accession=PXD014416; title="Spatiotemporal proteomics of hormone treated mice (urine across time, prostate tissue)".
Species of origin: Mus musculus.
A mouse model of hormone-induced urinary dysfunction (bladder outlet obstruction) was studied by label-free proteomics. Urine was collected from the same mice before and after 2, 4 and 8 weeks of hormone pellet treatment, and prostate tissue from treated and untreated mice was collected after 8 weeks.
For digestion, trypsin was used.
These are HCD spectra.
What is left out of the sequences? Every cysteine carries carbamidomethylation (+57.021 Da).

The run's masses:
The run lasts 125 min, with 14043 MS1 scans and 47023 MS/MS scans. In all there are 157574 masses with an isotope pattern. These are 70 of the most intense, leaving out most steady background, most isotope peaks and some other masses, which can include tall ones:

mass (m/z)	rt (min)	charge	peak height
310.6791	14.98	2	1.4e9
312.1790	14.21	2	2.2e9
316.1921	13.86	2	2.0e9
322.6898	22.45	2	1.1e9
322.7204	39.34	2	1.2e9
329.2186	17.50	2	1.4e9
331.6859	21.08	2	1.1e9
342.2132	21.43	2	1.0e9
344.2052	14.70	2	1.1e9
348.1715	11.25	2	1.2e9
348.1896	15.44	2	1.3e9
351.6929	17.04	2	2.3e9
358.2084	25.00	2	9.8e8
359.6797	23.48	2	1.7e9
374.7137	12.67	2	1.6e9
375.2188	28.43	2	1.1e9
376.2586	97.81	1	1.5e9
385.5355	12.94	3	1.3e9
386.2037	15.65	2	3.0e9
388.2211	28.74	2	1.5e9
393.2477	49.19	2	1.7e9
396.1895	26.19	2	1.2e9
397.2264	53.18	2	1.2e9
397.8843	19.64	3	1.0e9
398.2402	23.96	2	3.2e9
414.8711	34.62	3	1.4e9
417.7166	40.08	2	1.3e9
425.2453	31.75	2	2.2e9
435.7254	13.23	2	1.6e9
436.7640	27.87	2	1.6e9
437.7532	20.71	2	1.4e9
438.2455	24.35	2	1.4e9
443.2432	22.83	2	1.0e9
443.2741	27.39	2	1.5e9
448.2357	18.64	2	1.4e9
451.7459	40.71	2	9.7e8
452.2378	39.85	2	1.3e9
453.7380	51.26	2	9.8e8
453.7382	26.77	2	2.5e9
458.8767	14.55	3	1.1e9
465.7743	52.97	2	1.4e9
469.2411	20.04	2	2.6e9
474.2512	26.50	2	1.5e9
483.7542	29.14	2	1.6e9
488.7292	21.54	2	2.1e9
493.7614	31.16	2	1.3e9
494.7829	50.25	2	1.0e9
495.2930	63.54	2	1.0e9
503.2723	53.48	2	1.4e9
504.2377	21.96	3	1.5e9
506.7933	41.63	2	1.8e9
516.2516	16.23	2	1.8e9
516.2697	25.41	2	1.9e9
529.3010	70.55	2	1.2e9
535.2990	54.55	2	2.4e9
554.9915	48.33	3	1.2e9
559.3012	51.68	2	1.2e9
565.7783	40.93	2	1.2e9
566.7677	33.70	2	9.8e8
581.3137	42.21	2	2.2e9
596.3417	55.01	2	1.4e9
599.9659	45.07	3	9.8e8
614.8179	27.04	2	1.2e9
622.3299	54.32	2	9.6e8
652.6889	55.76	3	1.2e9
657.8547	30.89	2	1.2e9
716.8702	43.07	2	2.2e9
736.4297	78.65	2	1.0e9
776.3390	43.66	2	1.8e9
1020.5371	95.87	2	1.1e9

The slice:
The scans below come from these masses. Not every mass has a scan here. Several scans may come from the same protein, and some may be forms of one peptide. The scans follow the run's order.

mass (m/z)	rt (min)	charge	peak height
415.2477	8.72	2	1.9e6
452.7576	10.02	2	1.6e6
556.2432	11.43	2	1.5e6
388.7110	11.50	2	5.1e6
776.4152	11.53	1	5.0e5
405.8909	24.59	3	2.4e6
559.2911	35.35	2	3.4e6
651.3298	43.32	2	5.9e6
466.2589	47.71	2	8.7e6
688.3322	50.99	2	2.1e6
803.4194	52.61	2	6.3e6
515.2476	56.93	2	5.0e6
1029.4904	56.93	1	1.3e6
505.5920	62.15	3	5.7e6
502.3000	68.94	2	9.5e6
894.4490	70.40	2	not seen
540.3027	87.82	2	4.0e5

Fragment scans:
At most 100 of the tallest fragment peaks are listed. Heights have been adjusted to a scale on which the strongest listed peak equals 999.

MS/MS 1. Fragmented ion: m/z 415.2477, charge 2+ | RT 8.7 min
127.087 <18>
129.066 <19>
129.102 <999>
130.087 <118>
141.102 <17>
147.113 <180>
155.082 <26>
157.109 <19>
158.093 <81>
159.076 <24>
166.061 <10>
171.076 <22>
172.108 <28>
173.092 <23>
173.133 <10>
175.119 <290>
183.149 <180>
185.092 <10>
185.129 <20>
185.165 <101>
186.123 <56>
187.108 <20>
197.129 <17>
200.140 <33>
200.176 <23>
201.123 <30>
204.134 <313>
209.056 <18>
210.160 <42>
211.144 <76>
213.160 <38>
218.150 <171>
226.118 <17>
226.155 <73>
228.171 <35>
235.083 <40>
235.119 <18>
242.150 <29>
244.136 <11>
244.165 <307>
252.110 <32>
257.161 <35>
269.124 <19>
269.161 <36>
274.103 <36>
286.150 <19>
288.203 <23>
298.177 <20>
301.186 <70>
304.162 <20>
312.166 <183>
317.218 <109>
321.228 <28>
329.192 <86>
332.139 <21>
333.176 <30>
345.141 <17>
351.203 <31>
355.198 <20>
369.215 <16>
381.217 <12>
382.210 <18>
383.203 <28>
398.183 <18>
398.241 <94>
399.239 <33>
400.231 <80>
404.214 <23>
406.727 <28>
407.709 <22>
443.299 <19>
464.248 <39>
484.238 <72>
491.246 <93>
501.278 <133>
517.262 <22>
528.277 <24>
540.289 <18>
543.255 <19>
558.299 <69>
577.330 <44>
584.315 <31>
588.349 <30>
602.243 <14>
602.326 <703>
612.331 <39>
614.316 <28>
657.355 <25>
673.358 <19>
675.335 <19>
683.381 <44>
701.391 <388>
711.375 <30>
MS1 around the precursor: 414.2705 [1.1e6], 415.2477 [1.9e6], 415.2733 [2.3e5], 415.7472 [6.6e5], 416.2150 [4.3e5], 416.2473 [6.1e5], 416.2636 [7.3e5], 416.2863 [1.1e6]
Candidate: KVTTAPGR (confident)
Source protein: High mobility group protein HMG-I/HMG-Y (Hmga1, P17095)
Marked peaks:
- y1-18, 157.109
- y1-17, 158.093
- y1, 175.119
- a2, 200.176
- b2-18, 210.160
- b2-17, 211.144
- internal-APG, 226.118
- b2, 228.171
- b5-18(2+), 242.150
- y3-17, 312.166
- y3, 329.192
- y7(2+), 351.203
- y4-17, 383.203
- y4, 400.231
- y5, 501.278
- y6-18, 584.315
- y6, 602.326
- y7-18, 683.381
- y7, 701.391

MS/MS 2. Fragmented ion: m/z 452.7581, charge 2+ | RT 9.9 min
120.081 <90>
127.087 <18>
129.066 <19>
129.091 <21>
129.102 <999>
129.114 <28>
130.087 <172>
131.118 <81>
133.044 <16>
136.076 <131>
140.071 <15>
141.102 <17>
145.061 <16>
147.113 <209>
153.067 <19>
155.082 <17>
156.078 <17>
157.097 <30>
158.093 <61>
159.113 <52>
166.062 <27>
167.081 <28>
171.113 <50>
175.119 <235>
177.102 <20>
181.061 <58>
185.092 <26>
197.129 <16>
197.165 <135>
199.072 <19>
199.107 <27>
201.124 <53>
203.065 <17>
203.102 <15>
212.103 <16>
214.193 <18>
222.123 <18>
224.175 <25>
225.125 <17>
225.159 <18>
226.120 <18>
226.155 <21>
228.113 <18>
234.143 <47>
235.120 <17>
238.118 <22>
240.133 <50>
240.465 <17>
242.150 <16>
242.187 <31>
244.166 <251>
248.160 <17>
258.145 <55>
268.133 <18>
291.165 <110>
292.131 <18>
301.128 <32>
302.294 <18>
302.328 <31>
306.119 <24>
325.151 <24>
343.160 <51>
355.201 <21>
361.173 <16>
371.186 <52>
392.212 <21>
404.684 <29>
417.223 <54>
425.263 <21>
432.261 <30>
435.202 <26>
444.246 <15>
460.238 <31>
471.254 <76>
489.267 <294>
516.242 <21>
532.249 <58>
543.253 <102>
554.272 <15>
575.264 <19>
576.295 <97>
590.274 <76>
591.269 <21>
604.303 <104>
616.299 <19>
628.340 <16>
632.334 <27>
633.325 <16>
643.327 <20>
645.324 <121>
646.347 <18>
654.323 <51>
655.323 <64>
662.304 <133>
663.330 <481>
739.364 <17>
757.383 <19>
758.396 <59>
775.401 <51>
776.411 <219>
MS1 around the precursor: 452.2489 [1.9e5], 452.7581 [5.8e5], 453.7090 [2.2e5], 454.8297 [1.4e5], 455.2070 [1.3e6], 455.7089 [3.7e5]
Candidate: KISSPTGSK (confident)
Source protein: Prohibitin-2 (Phb2, O35129)
Marked peaks:
- y1-18, 129.102
- y1-17, 130.087
- y1, 147.113
- a2, 214.193
- b2-18, 224.175
- b2-17, 225.159
- y2, 234.143
- b2, 242.187
- y3, 291.165
- internal-SPTG, 343.160
- b8-17(2+), 371.186
- y4, 392.212
- parent-17(2+), 444.246
- y5-18, 471.254
- y5, 489.267
- y6, 576.295
- y7-18, 645.324
- y7, 663.330
- b8, 758.396
- y8, 776.411

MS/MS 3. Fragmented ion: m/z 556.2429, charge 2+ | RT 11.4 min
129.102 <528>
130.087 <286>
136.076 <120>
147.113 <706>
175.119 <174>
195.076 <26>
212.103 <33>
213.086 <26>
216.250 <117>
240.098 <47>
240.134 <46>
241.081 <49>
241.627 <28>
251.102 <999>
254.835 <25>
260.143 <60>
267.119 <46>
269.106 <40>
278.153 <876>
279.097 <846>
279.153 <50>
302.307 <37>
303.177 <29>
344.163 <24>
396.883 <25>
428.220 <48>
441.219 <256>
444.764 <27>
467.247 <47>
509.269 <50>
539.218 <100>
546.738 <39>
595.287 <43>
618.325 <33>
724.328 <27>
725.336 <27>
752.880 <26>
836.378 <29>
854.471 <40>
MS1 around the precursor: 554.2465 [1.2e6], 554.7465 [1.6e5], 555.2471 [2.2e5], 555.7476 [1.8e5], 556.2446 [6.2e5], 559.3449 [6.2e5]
Candidate: unidentified

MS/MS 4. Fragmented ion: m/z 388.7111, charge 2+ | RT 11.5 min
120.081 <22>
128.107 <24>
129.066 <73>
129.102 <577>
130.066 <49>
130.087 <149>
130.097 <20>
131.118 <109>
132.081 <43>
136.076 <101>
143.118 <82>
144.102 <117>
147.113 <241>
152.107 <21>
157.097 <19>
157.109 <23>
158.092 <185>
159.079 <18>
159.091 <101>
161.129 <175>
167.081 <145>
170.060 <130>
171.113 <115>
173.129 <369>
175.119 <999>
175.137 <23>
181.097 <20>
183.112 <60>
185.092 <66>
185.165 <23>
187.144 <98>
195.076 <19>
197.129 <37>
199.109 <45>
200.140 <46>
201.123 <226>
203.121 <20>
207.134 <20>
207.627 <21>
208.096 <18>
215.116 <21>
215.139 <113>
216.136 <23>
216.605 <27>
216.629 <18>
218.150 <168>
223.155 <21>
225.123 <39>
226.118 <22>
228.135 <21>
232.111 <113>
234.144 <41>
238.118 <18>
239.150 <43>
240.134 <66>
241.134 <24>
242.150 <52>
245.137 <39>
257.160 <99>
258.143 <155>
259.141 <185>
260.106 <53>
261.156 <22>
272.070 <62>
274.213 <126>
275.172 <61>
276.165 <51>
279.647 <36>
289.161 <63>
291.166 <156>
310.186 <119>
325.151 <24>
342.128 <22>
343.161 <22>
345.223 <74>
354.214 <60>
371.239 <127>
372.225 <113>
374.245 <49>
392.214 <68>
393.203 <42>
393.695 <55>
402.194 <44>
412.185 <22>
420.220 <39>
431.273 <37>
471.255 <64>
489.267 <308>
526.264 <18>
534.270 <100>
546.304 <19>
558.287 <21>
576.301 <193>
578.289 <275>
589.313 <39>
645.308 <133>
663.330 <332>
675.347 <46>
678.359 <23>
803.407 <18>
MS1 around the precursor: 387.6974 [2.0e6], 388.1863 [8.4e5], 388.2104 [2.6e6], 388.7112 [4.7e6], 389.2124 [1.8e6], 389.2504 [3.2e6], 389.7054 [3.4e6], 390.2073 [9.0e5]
Compared with scan 2, this peptide measures about 128.09 Da lighter. Recurring here: that scan's y1, y2, y3, y4, y5, y6 and y7.
Candidate: ISSPTGSK (fairly confident); LSSDVQK (doubtful)
Another sequence also explains some of the peaks.
Source protein: Prohibitin-2 (Phb2, O35129)
Marked peaks, taking the likeliest candidate:
- y1-18, 129.102
- y1-17, 130.087
- y1, 147.113
- a2, 173.129
- b2-18, 183.112
- b2, 201.123
- y2-18, 216.136
- y2, 234.144
- y5(2+), 245.137
- y6-18(2+), 279.647
- y3, 291.166
- internal-SPTG, 343.161
- y4, 392.214
- y5-18, 471.255
- y5, 489.267
- y6-18, 558.287
- y6, 576.301
- y7, 663.330

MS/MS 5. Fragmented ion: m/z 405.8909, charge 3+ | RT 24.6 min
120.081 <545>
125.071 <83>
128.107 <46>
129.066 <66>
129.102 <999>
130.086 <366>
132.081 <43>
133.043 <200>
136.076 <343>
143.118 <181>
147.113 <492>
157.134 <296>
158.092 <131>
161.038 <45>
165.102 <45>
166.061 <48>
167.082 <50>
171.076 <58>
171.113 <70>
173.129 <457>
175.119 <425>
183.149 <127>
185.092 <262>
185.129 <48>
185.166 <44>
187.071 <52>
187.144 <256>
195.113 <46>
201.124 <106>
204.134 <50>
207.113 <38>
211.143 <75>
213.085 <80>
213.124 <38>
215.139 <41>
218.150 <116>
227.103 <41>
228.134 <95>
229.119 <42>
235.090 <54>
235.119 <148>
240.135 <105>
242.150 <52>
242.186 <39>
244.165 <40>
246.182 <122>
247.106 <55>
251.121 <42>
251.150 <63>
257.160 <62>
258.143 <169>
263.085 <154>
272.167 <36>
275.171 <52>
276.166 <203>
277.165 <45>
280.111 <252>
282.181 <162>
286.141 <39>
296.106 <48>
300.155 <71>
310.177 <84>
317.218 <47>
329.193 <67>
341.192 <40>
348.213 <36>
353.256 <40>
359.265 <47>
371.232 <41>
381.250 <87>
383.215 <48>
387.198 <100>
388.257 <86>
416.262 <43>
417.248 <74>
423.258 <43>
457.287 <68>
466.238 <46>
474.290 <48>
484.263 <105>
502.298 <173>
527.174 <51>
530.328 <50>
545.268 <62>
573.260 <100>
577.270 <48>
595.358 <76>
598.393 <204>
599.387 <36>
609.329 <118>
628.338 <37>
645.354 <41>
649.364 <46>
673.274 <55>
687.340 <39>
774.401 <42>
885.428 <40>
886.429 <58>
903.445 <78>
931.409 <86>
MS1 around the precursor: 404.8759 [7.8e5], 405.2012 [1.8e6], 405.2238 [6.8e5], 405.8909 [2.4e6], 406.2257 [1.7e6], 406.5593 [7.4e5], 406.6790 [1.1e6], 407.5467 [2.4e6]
Candidate: ALKEEGNDLVK (confident)
Source protein: Mitochondrial import receptor subunit TOM34 (Tomm34, Q9CYG7)
Marked peaks:
- y1-18, 129.102
- y1-17, 130.086
- y1, 147.113
- a2, 157.134
- b2, 185.129
- b4-17(2+), 213.124
- y2, 246.182
- y3, 359.265
- y4, 474.290
- b6, 628.338
- y6, 645.354
- y7, 774.401
- y8-18, 885.428
- y8, 903.445

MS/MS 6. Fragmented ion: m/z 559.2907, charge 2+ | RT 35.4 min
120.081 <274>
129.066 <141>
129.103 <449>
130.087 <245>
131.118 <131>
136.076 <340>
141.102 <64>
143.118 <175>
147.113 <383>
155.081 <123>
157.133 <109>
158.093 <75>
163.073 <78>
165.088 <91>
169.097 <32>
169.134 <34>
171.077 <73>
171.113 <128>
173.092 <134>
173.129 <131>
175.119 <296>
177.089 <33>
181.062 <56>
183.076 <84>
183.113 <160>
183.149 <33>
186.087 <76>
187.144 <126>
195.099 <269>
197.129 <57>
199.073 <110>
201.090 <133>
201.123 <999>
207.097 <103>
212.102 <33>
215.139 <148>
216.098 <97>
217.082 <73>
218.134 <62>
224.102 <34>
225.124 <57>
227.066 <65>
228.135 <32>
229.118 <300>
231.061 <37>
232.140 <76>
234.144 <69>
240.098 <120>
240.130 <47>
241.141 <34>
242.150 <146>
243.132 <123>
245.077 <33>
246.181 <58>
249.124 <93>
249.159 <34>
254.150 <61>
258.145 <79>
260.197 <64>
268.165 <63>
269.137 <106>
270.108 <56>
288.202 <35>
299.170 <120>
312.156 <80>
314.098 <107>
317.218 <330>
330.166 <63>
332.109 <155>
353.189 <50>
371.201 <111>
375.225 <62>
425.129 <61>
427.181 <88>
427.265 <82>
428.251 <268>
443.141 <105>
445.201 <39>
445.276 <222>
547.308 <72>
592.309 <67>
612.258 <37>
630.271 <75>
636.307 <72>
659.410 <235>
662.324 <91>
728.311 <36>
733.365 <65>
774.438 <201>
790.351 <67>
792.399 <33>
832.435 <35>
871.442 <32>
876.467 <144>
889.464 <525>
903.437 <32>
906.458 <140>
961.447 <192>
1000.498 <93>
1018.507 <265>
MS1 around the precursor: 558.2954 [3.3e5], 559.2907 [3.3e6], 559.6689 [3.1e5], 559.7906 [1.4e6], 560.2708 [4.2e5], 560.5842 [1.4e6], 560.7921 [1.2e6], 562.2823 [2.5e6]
Candidate: VEDDTLQGLK (confident)
Source protein: Very long-chain specific acyl-CoA dehydrogenase, mitochondrial (Acadvl, P50544)
Marked peaks:
- y1-18, 129.103
- y1-17, 130.087
- y1, 147.113
- a2, 201.123
- b2, 229.118
- y2, 260.197
- internal-LQG, 299.170
- internal-DTL-18, 312.156
- internal-DDT-18, 314.098
- y3, 317.218
- internal-DTL, 330.166
- internal-DDT, 332.109
- y4-18, 427.265
- y4-17, 428.251
- y4, 445.276
- y6, 659.410
- y7, 774.438
- y8, 889.464
- y9-18, 1000.498
- y9, 1018.507

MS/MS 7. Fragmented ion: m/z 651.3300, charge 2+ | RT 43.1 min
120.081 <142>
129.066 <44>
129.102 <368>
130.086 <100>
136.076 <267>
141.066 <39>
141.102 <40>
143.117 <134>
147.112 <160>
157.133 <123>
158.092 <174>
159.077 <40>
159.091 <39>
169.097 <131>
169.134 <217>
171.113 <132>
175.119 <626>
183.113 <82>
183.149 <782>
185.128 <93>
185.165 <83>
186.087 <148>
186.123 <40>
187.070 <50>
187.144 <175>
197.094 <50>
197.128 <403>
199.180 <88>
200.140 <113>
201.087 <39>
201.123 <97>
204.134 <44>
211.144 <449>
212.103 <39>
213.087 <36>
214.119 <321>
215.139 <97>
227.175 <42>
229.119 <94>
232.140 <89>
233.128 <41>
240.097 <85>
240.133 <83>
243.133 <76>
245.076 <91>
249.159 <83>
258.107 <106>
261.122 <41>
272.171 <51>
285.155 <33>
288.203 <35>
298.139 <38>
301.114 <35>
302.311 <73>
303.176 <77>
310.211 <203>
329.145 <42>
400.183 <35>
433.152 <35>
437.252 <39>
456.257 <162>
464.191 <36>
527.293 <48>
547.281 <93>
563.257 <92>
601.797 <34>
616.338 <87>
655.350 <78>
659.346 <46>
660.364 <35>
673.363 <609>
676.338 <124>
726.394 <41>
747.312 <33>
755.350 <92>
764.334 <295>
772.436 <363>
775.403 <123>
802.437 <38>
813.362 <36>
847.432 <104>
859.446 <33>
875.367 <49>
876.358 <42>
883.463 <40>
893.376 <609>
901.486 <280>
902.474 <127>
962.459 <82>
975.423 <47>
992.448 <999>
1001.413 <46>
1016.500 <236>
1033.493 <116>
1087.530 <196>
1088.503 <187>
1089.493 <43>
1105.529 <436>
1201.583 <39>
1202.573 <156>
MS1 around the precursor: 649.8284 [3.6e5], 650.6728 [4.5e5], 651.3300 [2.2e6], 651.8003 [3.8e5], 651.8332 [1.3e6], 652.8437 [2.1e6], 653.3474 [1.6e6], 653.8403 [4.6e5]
Candidate: VPIVENSLCDR (confident)
Source protein: Tryptase beta-2 (Tpsb2, P21845)
Marked peaks:
- y1-17, 158.092
- a2, 169.134
- y1, 175.119
- b2, 197.128
- b3, 310.211
- y3-17, 433.152
- y4, 563.257
- y10(2+), 601.797
- y6-17, 747.312
- y6, 764.334
- y7-18, 875.367
- y7-17, 876.358
- y7, 893.376
- y8-17, 975.423
- y8, 992.448
- y9-18, 1087.530
- y9-17, 1088.503
- y9, 1105.529
- y10, 1202.573
Probable co-eluting peptide: VAVADYVEPSPR [z=2] - b2 171.113, y2 272.171, y4 456.257, y7 847.432, y8 962.459, y9 1033.493

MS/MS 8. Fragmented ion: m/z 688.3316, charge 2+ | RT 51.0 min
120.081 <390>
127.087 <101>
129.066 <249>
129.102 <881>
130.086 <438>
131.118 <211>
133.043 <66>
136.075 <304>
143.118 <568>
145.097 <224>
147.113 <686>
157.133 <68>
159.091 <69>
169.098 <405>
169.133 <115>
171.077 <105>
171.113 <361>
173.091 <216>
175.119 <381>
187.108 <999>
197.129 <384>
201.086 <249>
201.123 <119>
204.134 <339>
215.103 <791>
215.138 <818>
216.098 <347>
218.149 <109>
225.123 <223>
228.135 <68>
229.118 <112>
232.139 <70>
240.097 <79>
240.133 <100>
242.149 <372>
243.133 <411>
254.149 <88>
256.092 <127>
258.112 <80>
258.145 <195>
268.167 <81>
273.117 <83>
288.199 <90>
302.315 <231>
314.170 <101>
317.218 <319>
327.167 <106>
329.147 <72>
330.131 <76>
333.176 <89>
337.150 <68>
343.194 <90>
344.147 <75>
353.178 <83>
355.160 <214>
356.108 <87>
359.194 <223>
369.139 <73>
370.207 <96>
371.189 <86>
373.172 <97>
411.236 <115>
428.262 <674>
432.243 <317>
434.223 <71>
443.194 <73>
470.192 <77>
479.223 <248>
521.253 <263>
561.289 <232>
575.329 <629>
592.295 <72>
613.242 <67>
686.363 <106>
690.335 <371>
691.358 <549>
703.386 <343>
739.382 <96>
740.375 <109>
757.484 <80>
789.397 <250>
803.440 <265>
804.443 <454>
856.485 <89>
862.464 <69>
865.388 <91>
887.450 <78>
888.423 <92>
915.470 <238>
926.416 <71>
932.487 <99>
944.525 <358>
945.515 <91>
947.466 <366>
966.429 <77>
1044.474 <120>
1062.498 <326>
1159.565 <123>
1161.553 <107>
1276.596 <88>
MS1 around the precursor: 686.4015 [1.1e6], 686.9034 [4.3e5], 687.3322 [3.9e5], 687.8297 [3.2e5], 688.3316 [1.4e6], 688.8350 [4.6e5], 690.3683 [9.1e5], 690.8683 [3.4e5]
Candidate: VDVDGTVEEDLGK (confident)
Source protein: Endoplasmin (Hsp90b1, P08113)
Marked peaks:
- y1-18, 129.102
- y1-17, 130.086
- y1, 147.113
- a2, 187.108
- y2, 204.134
- b2, 215.103
- internal-GTV-18, 240.133
- internal-GTV, 258.145
- b3, 314.170
- y3, 317.218
- internal-DVD, 330.131
- y6-17(2+), 337.150
- internal-VDGT, 373.172
- y4, 432.243
- y5, 561.289
- y6, 690.335
- y7, 789.397
- b9-18, 926.416
- y9, 947.466
- y10-18, 1044.474
- y10, 1062.498
- y11, 1161.553
- y12, 1276.596

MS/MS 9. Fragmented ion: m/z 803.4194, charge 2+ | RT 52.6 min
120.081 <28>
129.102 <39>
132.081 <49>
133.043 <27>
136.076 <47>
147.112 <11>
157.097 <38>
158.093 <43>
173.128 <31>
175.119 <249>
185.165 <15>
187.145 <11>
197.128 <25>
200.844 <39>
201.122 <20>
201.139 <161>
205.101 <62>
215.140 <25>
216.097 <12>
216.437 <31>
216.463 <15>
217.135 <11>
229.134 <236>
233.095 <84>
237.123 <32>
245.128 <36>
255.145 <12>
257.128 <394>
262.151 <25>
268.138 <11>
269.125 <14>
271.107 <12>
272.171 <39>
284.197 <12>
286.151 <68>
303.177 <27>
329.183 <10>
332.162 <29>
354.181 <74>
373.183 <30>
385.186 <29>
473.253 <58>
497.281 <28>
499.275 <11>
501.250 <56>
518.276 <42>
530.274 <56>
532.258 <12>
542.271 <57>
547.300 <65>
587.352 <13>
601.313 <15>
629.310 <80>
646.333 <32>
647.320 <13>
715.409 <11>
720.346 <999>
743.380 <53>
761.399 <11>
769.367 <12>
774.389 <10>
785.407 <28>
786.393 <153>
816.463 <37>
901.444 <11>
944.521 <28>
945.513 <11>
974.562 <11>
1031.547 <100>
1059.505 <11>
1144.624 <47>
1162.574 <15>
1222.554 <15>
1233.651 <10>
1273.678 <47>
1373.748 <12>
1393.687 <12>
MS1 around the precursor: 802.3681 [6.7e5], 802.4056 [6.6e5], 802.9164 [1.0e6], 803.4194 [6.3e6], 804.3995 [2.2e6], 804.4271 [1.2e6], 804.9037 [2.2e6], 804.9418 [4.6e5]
Candidate: none found

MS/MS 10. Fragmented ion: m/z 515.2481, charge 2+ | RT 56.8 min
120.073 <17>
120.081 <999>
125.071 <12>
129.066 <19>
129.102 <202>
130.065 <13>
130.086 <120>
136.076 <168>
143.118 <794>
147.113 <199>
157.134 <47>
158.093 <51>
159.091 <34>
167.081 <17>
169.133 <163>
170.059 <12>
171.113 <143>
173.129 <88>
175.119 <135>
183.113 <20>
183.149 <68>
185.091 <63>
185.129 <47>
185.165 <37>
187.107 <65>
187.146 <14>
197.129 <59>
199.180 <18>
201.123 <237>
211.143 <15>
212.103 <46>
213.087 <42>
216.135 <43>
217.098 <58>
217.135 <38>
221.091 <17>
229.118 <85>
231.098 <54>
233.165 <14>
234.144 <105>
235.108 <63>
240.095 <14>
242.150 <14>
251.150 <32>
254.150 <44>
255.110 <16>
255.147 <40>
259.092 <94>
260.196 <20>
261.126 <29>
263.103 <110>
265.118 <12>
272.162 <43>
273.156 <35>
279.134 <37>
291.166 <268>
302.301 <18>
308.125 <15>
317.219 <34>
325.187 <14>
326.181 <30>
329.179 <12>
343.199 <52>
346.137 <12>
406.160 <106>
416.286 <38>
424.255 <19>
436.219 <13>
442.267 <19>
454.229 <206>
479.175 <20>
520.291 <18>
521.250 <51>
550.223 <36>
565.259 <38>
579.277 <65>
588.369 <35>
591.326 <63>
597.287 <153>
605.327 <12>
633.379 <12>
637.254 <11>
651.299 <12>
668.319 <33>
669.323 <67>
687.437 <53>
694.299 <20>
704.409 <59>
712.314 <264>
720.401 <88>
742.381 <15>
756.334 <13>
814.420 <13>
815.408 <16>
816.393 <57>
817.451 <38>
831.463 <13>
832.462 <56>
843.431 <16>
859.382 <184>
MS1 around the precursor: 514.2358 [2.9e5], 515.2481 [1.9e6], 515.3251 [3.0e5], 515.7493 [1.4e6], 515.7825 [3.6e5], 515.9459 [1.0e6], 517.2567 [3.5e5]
Candidate: GLFDE[+14.0157]YGSK (fairly confident)
Source protein: Endoplasmin (Hsp90b1, P08113)
Marked peaks:
- immonium F, 120.081
- y1-18, 129.102
- y1-17, 130.086
- immonium Y, 136.076
- a2, 143.118
- y1, 147.113
- b2, 171.113
- y2-18, 216.135
- internal-YG, 221.091
- internal-DE[+14.0157]-28, 231.098
- y2, 234.144
- internal-FD-28, 235.108
- internal-DE[+14.0157], 259.092
- internal-FD, 263.103
- y3-18, 273.156
- y3, 291.166
- internal-YGS, 308.125
- internal-FDE[+14.0157], 406.160
- y4-18, 436.219
- y4, 454.229
- internal-DE[+14.0157]YG, 479.175
- y5-18, 579.277
- y5, 597.287
- y6-18, 694.299
- y6, 712.314
- y7, 859.382

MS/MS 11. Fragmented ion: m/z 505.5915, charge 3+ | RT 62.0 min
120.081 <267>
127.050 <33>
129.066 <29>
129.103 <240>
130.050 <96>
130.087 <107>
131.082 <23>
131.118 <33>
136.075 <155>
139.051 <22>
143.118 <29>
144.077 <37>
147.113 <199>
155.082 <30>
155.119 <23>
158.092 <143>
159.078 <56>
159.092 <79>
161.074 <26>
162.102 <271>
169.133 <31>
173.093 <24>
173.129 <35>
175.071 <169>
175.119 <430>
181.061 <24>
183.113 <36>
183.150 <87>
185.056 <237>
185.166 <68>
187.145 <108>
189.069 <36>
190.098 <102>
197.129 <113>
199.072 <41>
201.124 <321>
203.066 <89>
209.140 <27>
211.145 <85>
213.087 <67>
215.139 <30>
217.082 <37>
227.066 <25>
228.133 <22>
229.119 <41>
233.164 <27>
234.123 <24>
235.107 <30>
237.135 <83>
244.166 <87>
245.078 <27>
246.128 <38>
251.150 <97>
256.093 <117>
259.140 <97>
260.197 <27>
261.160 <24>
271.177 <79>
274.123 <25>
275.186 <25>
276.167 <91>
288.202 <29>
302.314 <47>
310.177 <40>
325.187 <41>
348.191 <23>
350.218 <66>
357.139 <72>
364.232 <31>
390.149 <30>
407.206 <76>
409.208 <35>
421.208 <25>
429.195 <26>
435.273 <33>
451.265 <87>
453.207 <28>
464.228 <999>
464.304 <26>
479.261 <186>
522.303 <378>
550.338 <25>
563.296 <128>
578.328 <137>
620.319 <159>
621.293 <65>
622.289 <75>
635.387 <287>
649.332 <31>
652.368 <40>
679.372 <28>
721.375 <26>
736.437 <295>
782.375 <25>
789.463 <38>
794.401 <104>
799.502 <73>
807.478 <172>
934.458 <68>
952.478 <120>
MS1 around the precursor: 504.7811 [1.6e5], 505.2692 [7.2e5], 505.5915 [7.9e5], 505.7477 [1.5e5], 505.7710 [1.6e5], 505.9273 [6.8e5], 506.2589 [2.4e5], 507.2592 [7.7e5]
Candidate: N[+0.9840]LLHVTDTGVGMTR (confident)
Source protein: Endoplasmin (Hsp90b1, P08113)
Marked peaks:
- y1-17, 158.092
- y1, 175.119
- a2, 201.124
- b2, 229.119
- y2-17, 259.140
- y2, 276.167
- internal-LHV, 350.218
- internal-LLH, 364.232
- y3, 407.206
- a4, 451.265
- internal-HVTD, 453.207
- y4, 464.228
- b4, 479.261
- a5, 550.338
- y5, 563.296
- b5, 578.328
- y6, 620.319
- b6, 679.372
- y7, 721.375
- b7, 794.401
- b9-18, 934.458
- b9, 952.478

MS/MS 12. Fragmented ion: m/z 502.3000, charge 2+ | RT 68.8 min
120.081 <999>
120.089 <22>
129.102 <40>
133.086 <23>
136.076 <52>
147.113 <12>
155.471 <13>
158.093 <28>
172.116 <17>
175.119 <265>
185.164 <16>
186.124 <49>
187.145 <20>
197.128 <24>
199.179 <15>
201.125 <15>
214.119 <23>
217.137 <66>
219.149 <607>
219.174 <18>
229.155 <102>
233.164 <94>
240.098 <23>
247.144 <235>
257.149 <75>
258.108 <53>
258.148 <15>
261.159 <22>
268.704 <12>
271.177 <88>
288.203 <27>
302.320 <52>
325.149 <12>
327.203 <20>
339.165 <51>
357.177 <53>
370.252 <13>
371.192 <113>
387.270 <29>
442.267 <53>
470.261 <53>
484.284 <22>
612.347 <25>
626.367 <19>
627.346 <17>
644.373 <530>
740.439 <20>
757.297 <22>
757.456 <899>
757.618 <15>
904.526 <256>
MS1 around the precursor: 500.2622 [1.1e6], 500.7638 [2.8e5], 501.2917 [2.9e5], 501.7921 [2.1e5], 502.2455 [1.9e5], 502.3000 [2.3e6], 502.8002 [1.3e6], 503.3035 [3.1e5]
Candidate: VFLE[+14.0157]NVIR (fairly confident)
Source protein: Histone H4 (H4c1, P62806)
Marked peaks:
- immonium F, 120.081
- y1-17, 158.093
- y1, 175.119
- internal-NV-28, 186.124
- internal-NV, 214.119
- a2, 219.149
- internal-LE[+14.0157]-28, 229.155
- internal-FL-28, 233.164
- internal-E[+14.0157]N-18, 240.098
- b2, 247.144
- internal-LE[+14.0157], 257.149
- internal-E[+14.0157]N, 258.108
- internal-FL, 261.159
- y2-17, 271.177
- y2, 288.203
- internal-NVI, 327.203
- internal-E[+14.0157]NV-18, 339.165
- internal-E[+14.0157]NV, 357.177
- internal-LE[+14.0157]N, 371.192
- y3, 387.270
- internal-LE[+14.0157]NV, 470.261
- y4-17, 484.284
- y5-18, 626.367
- y5-17, 627.346
- y5, 644.373
- y6, 757.456
- y7, 904.526

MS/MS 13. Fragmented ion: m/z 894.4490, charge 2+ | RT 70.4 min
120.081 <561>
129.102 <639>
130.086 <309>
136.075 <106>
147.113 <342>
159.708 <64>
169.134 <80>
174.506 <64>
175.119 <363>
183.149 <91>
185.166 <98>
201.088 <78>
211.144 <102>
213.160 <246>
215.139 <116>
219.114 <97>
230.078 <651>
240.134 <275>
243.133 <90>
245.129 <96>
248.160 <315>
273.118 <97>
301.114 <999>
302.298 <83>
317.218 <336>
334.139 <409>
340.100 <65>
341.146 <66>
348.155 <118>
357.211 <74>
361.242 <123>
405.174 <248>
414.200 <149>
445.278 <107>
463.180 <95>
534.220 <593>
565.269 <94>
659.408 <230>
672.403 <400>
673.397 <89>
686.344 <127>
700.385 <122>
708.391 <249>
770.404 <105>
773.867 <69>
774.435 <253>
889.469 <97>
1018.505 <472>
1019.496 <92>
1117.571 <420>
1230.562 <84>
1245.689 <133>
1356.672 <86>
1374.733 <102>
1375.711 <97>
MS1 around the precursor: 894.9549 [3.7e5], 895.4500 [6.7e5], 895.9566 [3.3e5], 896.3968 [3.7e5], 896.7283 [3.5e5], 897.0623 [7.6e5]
Relative to scan 6, the neutral mass is about 670.32 Da heavier. Recurring here: scan 6's y1, y3, y4, y6, y7, y8 and y9.
Candidate: NDALEKVEDDTLQGLK (fairly confident)
Source protein: Very long-chain specific acyl-CoA dehydrogenase, mitochondrial (Acadvl, P50544)
Marked peaks:
- y1-18, 129.102
- y1-17, 130.086
- y1, 147.113
- internal-TL, 215.139
- b2, 230.078
- internal-LE, 243.133
- a3, 273.118
- b3, 301.114
- y3, 317.218
- internal-EKV, 357.211
- b4, 414.200
- y4, 445.278
- y6, 659.408
- b7, 770.404
- y7, 774.435
- y8, 889.469
- y9, 1018.505
- y10, 1117.571
- b11, 1230.562

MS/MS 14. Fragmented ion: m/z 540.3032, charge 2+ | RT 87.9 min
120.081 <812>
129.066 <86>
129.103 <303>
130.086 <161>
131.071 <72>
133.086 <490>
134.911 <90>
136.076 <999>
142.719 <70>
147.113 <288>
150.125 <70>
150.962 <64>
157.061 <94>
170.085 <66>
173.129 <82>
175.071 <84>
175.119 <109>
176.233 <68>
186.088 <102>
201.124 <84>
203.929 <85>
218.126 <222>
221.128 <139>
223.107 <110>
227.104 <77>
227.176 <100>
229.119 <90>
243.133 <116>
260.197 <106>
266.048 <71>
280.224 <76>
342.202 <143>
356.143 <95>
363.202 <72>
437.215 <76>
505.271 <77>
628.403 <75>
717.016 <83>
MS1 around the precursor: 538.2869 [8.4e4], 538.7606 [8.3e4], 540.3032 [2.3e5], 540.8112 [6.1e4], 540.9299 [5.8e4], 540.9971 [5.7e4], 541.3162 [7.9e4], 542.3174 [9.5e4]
Candidate: unknown

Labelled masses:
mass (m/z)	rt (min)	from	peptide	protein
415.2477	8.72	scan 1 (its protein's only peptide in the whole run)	KVTTAPGR	Hmga1 (rests on one peptide)
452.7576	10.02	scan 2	KISSPTGSK	Phb2
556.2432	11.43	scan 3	unknown	-
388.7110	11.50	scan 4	ISSPTGSK	Phb2
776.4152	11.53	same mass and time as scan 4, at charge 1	ISSPTGSK	Phb2
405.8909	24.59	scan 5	ALKEEGNDLVK	Tomm34
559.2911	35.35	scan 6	VEDDTLQGLK	Acadvl
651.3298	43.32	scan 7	VPIVENSLCDR	Tpsb2
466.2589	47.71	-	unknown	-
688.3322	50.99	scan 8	VDVDGTVEEDLGK	Hsp90b1
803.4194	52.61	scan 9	unknown	-
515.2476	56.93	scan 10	GLFDE[+14.0157]YGSK	Hsp90b1
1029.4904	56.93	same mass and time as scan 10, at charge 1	GLFDE[+14.0157]YGSK	Hsp90b1
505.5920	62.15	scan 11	N[+0.9840]LLHVTDTGVGMTR	Hsp90b1
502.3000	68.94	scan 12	VFLE[+14.0157]NVIR	H4c1
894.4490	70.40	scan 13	NDALEKVEDDTLQGLK	Acadvl
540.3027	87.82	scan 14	unknown	-

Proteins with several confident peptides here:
- Scans 2 and 4: 2 peptides of Prohibitin-2 (Phb2, O35129). These scans cover residues 89-97 of its 299 residues.
- Scans 6 and 13: 2 peptides of Very long-chain specific acyl-CoA dehydrogenase, mitochondrial (Acadvl, P50544). These scans cover residues 123-138 of its 656 residues.
- Scans 8, 10 and 11: 3 peptides of Endoplasmin (Hsp90b1, P08113). These scans cover residues 25-37, 143-156 and 396-404 of its 802 residues.